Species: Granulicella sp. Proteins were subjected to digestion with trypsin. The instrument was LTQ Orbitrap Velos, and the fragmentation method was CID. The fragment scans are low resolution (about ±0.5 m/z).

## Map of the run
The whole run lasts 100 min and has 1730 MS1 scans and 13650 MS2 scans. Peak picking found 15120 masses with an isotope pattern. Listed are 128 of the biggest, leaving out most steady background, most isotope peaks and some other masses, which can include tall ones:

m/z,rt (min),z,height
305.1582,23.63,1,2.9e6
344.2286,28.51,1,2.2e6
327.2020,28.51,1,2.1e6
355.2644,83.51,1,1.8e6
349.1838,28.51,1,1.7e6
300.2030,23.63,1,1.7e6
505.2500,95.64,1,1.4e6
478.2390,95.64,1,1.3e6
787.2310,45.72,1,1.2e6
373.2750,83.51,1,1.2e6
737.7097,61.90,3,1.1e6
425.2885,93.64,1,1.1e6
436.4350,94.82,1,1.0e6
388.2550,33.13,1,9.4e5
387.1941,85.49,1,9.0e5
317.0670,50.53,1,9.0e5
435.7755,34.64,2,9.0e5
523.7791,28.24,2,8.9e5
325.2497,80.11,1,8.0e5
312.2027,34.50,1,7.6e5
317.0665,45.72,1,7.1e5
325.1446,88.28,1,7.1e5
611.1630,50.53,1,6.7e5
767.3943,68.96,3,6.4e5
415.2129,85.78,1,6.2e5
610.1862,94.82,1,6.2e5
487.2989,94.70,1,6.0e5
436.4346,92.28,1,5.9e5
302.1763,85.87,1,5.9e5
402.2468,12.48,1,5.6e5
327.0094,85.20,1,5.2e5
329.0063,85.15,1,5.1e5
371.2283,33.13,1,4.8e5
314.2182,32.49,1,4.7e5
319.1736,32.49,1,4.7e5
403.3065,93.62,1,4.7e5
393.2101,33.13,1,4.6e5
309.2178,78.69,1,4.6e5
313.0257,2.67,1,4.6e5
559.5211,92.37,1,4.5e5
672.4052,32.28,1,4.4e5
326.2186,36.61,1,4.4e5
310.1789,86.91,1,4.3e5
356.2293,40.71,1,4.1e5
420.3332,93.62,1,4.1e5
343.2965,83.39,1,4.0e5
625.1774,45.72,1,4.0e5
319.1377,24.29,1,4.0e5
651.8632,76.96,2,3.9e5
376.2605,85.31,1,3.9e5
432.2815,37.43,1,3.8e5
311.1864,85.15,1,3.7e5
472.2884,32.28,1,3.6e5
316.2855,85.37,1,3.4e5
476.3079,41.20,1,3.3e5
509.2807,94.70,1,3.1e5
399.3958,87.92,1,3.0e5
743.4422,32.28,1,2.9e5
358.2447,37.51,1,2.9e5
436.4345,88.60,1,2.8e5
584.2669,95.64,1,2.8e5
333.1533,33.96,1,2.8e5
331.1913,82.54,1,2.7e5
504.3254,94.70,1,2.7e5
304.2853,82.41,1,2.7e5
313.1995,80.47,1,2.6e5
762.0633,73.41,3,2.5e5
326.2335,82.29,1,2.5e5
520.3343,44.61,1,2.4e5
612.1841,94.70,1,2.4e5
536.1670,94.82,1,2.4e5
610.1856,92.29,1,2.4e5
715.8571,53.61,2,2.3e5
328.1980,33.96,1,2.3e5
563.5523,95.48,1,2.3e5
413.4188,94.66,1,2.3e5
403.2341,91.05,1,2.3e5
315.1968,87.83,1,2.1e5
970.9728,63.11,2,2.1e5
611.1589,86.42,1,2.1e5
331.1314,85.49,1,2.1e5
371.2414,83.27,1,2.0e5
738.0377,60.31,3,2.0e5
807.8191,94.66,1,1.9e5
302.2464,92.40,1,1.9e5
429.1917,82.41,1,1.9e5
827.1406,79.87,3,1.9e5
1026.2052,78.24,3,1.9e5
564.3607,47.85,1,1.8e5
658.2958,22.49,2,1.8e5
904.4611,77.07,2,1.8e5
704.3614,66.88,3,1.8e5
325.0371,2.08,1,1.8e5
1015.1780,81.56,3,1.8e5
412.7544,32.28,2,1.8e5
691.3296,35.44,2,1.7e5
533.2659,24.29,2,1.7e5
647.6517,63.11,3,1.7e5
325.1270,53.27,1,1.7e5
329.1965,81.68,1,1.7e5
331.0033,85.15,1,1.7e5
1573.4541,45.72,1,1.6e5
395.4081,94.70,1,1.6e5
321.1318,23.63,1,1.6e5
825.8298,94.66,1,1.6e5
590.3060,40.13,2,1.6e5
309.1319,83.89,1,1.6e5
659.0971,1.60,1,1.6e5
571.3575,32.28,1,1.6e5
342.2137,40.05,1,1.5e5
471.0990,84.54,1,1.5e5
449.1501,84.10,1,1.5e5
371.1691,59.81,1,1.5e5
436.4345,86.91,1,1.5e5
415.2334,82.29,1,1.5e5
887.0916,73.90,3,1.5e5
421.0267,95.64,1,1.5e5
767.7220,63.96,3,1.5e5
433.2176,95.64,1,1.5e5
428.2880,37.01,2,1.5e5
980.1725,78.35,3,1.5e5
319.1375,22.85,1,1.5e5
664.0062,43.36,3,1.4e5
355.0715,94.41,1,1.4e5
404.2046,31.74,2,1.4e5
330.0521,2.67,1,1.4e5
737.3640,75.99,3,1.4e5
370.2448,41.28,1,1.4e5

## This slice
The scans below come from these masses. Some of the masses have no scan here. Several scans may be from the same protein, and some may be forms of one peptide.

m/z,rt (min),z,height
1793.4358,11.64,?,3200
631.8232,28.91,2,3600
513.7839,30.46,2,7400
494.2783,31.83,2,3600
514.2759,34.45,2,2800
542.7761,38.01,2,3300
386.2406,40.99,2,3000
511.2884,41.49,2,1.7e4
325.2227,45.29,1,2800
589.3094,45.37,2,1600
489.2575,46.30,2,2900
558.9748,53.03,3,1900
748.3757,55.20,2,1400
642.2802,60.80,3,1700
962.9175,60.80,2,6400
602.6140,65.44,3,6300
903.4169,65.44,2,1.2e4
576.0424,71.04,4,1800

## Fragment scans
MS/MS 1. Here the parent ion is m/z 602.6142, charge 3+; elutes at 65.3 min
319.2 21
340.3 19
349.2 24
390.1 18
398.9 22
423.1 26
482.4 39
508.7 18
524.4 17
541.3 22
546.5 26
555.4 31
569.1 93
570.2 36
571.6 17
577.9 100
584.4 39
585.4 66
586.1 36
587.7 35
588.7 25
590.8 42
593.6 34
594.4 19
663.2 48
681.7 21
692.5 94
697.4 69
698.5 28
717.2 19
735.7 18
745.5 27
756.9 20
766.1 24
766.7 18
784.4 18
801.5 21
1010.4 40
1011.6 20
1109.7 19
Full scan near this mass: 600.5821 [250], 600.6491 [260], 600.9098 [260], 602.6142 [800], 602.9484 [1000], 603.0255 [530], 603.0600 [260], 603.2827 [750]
Marked peaks:
  319.2 y3
  482.4 y4
  569.1 y5
  697.4 y6
  349.2 y6++
  398.9 y7++
  692.5 y12++
  766.1 y13++
  801.5 y14++
  423.1 b4
  524.4 b5
  1010.4 b9
  1109.7 b10
  555.4 b10++
  663.2 b12++
  756.9 y13-H2O++
  546.5 b10-H2O++
  570.2 y5 13C
  698.5 y6 13C
  1011.6 b9 13C
Interpretation: GFAFTENGWVQSYGSR (prob. 99%)

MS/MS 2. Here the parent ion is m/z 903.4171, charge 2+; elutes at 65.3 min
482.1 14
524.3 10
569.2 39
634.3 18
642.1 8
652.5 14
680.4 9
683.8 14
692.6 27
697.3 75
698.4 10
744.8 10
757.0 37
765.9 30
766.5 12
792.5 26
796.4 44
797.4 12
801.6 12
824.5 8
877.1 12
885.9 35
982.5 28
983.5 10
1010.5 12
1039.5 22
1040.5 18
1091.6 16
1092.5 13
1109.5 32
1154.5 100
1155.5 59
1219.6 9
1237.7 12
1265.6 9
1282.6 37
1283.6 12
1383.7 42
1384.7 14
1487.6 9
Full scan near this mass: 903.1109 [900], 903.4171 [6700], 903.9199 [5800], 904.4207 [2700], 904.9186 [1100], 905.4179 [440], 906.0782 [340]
The same neutral mass as scan 1, at another charge and at about the same time. The peaks in common include scan 1's b9, b10, y4, y5, y6, y12++, y13++ and y14++.
Marked peaks:
  482.1 y4
  569.2 y5
  697.3 y6
  796.4 y7
  982.5 y8
  1039.5 y9
  1282.6 y11
  642.1 y11++
  1383.7 y12
  692.6 y12++
  765.9 y13++
  801.6 y14++
  524.3 b5
  824.5 b8
  1010.5 b9
  1109.5 b10
  1237.7 b11
  1487.6 b13
  1265.6 y11-NH3
  757.0 y13-H2O++
  792.5 y14-H2O++
  1091.6 b10-H2O
  1219.6 b11-H2O
  698.4 y6 13C
  797.4 y7 13C
  983.5 y8 13C
  1040.5 y9 13C
  1283.6 y11 13C
  1384.7 y12 13C
Interpretation: GFAFTENGWVQSYGSR (prob. 99%)

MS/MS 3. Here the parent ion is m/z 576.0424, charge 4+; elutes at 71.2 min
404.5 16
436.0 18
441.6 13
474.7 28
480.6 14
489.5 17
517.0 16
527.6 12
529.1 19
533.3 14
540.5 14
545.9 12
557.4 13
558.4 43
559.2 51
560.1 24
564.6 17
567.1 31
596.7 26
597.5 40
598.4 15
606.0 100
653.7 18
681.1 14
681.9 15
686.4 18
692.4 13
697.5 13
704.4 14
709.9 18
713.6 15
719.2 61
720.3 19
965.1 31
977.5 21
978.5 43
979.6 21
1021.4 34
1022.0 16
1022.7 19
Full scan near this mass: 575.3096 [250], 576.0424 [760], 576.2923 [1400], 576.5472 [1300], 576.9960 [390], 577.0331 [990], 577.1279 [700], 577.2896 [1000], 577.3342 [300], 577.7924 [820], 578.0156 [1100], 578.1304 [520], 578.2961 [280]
Marked peaks: no ion series assigned
Interpretation: no reliable match

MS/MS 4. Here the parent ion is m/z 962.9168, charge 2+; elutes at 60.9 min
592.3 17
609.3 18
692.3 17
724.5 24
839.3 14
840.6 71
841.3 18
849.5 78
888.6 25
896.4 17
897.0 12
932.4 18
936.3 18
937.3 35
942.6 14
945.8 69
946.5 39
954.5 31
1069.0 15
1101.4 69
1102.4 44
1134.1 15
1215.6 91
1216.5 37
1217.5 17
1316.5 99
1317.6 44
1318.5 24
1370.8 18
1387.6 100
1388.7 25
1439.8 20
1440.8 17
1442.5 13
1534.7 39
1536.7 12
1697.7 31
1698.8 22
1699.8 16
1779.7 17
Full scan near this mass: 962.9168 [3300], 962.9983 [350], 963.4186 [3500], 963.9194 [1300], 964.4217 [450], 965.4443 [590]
Marked peaks:
  724.5 y6
  839.3 y7
  1101.4 y9
  1215.6 y10
  1316.5 y11
  1387.6 y12
  1534.7 y13
  1697.7 y14
  849.5 y14++
  936.3 y8-H2O
  937.3 y8-NH3
  592.3 b5-NH3
  692.3 b6-H2O
  609.3 y5 or b5
  1102.4 y9 13C
  1216.5 y10 13C
  1317.6 y11 13C
  1388.7 y12 13C
  1698.8 y14 13C
Interpretation: VQYFATNFDDDEGFEK (prob. 99%)

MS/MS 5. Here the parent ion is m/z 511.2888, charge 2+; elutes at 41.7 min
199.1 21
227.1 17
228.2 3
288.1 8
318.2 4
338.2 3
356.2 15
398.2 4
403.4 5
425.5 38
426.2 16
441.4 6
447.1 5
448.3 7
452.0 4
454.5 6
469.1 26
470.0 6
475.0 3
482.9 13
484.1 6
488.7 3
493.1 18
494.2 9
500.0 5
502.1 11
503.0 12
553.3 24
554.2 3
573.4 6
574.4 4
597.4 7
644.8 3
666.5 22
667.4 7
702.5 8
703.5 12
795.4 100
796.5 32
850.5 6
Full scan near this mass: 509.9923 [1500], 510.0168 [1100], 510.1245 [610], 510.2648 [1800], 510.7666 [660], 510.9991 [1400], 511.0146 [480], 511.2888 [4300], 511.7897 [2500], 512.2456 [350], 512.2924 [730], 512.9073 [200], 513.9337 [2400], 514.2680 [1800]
Marked peaks:
  425.5 y3
  553.3 y4
  795.4 y6
  398.2 y6++
  227.1 b2
  356.2 b3
  469.1 b4
  597.4 b5
  199.1 a2
  441.4 a4
  666.5 y5 or b6-H2O
  502.1 parent-H2O++
  470.0 b4 13C
  554.2 y4 13C
  796.5 y6 13C
Interpretation: LIEIQSYR (prob. 99%)

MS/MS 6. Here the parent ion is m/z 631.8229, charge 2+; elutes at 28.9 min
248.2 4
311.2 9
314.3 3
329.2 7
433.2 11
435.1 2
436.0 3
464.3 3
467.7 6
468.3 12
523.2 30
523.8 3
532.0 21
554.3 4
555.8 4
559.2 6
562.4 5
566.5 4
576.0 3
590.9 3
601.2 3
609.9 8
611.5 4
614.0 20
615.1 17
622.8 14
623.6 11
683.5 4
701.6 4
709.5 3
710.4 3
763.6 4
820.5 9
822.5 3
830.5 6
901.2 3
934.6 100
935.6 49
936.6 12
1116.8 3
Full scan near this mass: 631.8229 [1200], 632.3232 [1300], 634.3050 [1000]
Marked peaks:
  248.2 y2
  433.2 y4
  562.4 y5
  709.5 y6
  934.6 y8
  467.7 y8++
  532.0 y9++
  329.2 b3
  554.3 b5
  701.6 b6
  830.5 b7
  1116.8 b10
  820.5 y7-NH3
  311.2 b3-H2O
  683.5 b6-H2O
  622.8 parent-H2O++
  935.6 y8 13C
Interpretation: LSQPQFEGQTK (prob. 99%)

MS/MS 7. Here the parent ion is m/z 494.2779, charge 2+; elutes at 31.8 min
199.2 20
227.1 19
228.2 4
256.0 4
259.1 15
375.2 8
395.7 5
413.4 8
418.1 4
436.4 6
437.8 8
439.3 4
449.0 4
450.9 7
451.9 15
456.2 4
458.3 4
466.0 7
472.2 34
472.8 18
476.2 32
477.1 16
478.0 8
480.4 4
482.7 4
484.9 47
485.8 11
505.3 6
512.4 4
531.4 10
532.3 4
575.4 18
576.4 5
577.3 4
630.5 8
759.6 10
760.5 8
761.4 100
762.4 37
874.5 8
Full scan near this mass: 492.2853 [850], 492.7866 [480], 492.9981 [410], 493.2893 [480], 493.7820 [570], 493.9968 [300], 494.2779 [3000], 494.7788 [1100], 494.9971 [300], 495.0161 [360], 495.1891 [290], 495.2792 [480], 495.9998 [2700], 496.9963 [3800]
Marked peaks:
  375.2 y3
  476.2 y4
  575.4 y5
  761.4 y7
  874.5 y8
  437.8 y8++
  227.1 b2
  413.4 b4
  512.4 b5
  458.3 y4-H2O
  199.2 a2
  484.9 parent-H2O++
  576.4 y5 13C
  762.4 y7 13C
Interpretation: ILGEVTAER (prob. 99%)

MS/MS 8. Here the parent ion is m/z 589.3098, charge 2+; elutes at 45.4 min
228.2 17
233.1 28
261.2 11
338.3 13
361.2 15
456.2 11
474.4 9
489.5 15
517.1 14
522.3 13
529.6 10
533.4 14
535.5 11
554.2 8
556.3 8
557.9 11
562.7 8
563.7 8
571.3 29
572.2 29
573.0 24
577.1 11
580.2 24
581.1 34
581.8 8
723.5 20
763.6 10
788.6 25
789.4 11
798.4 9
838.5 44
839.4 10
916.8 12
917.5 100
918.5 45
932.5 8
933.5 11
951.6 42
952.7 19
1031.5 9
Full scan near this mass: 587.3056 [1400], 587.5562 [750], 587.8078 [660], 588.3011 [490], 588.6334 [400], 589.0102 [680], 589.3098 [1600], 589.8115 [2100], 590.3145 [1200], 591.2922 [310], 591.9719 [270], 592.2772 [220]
Marked peaks:
  361.2 y3
  474.4 y4
  788.6 y7
  917.5 y8
  261.2 b2
  932.5 b8
  1031.5 b9
  228.2 y2-H2O
  456.2 y4-H2O
  233.1 a2
  580.2 parent-H2O++
  789.4 y7 13C
  918.5 y8 13C
Interpretation: FIEENALDVK (prob. 99%)

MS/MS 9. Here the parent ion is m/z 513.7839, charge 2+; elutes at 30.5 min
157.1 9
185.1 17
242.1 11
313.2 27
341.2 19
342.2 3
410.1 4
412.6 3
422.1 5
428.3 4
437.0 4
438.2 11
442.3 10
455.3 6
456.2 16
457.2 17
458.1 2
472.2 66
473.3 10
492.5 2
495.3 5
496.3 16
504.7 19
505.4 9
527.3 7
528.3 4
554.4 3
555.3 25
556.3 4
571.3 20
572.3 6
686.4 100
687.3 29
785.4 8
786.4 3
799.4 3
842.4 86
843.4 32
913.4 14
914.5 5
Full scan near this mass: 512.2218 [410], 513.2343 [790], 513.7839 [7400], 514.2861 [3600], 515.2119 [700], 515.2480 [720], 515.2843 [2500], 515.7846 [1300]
Marked peaks:
  472.2 y4
  571.3 y5
  686.4 y6
  785.4 y7
  842.4 y8
  913.4 y9
  457.2 y9++
  185.1 b2
  242.1 b3
  341.2 b4
  456.2 b5
  555.3 b6
  554.4 y5-NH3
  438.2 b5-H2O
  157.1 a2
  313.2 a4
  428.3 a5
  527.3 a6
  504.7 parent-H2O++
  473.3 y4 13C
  556.3 b6 13C
  572.3 y5 13C
  687.3 y6 13C
  786.4 y7 13C
  843.4 y8 13C
  914.5 y9 13C
Interpretation: IAGVDVPNNK (prob. 99%)

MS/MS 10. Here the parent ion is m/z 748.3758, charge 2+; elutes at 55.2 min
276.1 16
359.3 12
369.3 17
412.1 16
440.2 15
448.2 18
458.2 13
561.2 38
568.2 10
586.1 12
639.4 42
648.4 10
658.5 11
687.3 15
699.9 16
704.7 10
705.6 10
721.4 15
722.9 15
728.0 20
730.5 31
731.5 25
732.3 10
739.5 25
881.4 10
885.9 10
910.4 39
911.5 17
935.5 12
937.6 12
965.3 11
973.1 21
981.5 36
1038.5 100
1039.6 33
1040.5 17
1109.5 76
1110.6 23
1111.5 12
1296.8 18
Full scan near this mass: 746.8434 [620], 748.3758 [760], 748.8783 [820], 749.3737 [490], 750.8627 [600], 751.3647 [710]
Marked peaks:
  276.1 y2
  448.2 y4
  561.2 y5
  910.4 y7
  981.5 y8
  1038.5 y9
  1109.5 y10
  648.4 y12++
  458.2 b5
  935.5 b9
  639.4 y12-H2O++
  369.3 b4-H2O
  440.2 b5-H2O
  359.3 a4
  721.4 a8
  739.5 parent-H2O++
  911.5 y7 13C
  1039.6 y9 13C
  1110.6 y10 13C
Interpretation: VTSVAGAYWLGDEK (prob. 99%)

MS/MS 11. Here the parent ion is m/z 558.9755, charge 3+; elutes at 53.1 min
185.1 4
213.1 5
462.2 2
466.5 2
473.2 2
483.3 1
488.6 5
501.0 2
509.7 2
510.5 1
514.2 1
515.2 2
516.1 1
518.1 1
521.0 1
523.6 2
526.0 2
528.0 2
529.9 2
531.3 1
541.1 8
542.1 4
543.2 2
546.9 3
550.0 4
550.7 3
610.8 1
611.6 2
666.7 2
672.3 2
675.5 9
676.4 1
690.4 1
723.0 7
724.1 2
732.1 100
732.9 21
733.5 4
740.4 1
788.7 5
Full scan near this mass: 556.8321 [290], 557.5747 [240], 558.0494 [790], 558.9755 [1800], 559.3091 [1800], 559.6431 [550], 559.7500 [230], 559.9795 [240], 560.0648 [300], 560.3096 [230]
Marked peaks:
  462.2 y4
  546.9 y10++
  675.5 y12++
  732.1 y13++
  788.7 y14++
  213.1 b2
  550.7 b10++
  723.0 y13-H2O++
  185.1 a2
Interpretation: VIIEKPFGTDLESAR (prob. 99%)

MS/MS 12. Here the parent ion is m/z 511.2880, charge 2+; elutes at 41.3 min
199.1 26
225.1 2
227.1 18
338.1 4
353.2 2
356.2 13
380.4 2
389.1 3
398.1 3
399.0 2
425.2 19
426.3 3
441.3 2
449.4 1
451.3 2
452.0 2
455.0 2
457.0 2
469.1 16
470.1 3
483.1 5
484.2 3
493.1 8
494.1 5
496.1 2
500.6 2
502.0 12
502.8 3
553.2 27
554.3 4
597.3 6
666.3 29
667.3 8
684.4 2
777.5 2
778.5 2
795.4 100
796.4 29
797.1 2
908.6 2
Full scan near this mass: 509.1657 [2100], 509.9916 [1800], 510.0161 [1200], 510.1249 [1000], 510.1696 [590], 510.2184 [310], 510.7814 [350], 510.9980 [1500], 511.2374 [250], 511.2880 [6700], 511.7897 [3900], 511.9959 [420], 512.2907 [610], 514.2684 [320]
The same precursor as scan 5 and at about the same time. The peaks in common include scan 5's b2, b3, b5, y3, y4, y6 and y6++.
Marked peaks:
  425.2 y3
  553.2 y4
  666.3 y5
  795.4 y6
  398.1 y6++
  908.6 y7
  227.1 b2
  356.2 b3
  597.3 b5
  684.4 b6
  777.5 y6-H2O
  199.1 a2
  441.3 a4
  502.0 parent-H2O++
  426.3 y3 13C
  554.3 y4 13C
  796.4 y6 13C
Interpretation: LIEIQSYR (prob. 99%)

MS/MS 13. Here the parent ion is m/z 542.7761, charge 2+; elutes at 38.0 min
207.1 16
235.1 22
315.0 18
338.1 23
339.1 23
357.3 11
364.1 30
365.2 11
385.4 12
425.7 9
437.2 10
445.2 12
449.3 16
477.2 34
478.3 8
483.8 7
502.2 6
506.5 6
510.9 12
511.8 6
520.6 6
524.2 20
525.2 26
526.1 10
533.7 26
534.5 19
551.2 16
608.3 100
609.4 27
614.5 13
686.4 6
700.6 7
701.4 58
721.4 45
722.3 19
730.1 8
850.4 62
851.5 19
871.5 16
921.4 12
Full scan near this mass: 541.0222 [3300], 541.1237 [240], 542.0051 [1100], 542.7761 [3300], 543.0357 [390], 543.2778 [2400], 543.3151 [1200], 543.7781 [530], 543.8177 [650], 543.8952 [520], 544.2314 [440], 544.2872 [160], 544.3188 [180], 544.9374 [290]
Marked peaks:
  338.1 y2
  437.2 y3
  551.2 y4
  608.3 y5
  721.4 y6
  850.4 y7
  425.7 y7++
  921.4 y8
  235.1 b2
  364.1 b3
  477.2 b4
  207.1 a2
  449.3 a4
  533.7 parent-H2O++
  478.3 b4 13C
  609.4 y5 13C
  722.3 y6 13C
  851.5 y7 13C
Interpretation: YAELGNVYR (prob. 99%)

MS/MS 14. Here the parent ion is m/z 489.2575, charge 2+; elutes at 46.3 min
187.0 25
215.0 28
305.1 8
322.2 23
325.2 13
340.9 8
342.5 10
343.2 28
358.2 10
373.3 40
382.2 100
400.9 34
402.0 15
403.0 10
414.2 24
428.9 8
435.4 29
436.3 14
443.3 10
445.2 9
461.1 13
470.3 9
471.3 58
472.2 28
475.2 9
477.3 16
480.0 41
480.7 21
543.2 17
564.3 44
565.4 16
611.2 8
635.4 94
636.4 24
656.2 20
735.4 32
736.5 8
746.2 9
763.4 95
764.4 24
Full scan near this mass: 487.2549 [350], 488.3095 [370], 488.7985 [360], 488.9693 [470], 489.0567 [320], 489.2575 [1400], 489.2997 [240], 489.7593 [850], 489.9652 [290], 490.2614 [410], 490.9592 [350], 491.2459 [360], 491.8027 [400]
Marked peaks:
  322.2 y2
  435.4 y3
  564.3 y4
  635.4 y5
  763.4 y6
  382.2 y6++
  215.0 b2
  343.2 b3
  414.2 b4
  543.2 b5
  656.2 b6
  305.1 y2-NH3
  325.2 b3-H2O
  187.0 a2
  480.0 parent-H2O++
  565.4 y4 13C
  636.4 y5 13C
  764.4 y6 13C
Interpretation: DVQAEIFR (prob. 99%)

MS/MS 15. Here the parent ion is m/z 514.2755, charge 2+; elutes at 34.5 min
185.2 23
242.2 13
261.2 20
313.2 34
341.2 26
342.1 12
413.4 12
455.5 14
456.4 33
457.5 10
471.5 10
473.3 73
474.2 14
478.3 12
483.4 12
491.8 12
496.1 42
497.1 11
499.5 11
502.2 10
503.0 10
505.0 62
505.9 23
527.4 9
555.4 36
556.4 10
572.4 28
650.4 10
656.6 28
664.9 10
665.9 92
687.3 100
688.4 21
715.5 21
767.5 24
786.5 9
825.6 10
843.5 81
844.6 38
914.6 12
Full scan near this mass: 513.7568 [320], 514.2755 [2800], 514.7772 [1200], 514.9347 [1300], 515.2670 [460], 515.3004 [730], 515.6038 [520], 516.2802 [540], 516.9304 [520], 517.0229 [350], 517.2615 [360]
Relative to scan 9, this peptide measures about 0.98 Da heavier. Recurring here: that scan's b2, b3, b4, b5 and b6.
Marked peaks:
  261.2 y2
  473.3 y4
  572.4 y5
  687.3 y6
  786.5 y7
  843.5 y8
  914.6 y9
  185.2 b2
  242.2 b3
  341.2 b4
  456.4 b5
  555.4 b6
  767.5 b8
  313.2 a4
  505.0 parent-H2O++
  457.5 b5 13C
  474.2 y4 13C
  556.4 b6 13C
  688.4 y6 13C
  844.6 y8 13C
Interpretation: IAGVDVPN[Deamidated]NK (prob. 95%)

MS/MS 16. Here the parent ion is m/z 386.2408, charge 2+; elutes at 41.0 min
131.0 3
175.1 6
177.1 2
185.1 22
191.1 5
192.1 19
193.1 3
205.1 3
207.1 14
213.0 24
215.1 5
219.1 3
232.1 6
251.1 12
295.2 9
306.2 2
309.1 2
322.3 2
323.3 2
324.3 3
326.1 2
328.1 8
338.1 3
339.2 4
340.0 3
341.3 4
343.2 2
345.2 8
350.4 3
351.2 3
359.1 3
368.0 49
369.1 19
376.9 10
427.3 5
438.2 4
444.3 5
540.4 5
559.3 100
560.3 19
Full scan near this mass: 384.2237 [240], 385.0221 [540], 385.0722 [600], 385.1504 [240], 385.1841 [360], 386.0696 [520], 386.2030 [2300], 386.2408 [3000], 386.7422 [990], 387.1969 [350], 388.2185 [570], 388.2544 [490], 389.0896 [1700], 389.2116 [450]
Marked peaks:
  175.1 y1
  232.1 y2
  345.2 y3
  444.3 y4
  559.3 y5
  213.0 b2
  540.4 b5
  215.1 y2-NH3
  185.1 a2
  560.3 y5 13C
Interpretation: LVDVLGR (prob. 99%)

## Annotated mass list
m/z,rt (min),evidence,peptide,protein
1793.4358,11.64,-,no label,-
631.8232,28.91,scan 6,LSQPQFEGQTK,gyrB
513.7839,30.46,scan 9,IAGVDVPNNK,rpsM
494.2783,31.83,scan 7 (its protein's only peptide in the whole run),ILGEVTAER,guaA (rests on one peptide)
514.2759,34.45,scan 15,IAGVDVPN[Deamidated]NK,rpsM
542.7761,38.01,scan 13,YAELGNVYR,thrS
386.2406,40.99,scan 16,LVDVLGR,thrS
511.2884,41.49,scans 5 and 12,LIEIQSYR,rpsM
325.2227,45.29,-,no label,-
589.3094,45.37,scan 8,FIEENALDVK,gyrB
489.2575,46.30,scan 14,DVQAEIFR,aspS
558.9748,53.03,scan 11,VIIEKPFGTDLESAR,zwf
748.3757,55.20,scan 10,VTSVAGAYWLGDEK,thrS
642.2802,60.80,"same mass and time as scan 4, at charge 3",VQYFATNFDDDEGFEK,zwf
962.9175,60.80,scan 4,VQYFATNFDDDEGFEK,zwf
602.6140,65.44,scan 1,GFAFTENGWVQSYGSR,metE
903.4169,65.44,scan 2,GFAFTENGWVQSYGSR,metE
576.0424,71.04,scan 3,no label,-

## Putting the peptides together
- Scans 4 and 11: 2 peptides of Glucose-6-phosphate 1-dehydrogenase (zwf, A0A7W7ZGD6, Granulicella aggregans). These scans cover residues 96-111 and 165-179 of its 508 residues.
- Scans 5, 9, 12 and 15: 2 peptides of Small ribosomal subunit protein uS13 (rpsM, A0A7W8E285, Granulicella aggregans). These scans cover residues 4-13 and 81-88 of its 126 residues.
- Scans 6 and 8: 2 peptides of DNA gyrase subunit B (gyrB, A0A4Q0T2S0, Granulicella sibirica). These scans cover residues 358-368 and 871-880 of its 884 residues.
- Scans 10, 13 and 16: 3 peptides of Threonine--tRNA ligase (thrS, A0A7W8E3E3, Granulicella aggregans). These scans cover residues 236-249, 395-403 and 514-520 of its 684 residues.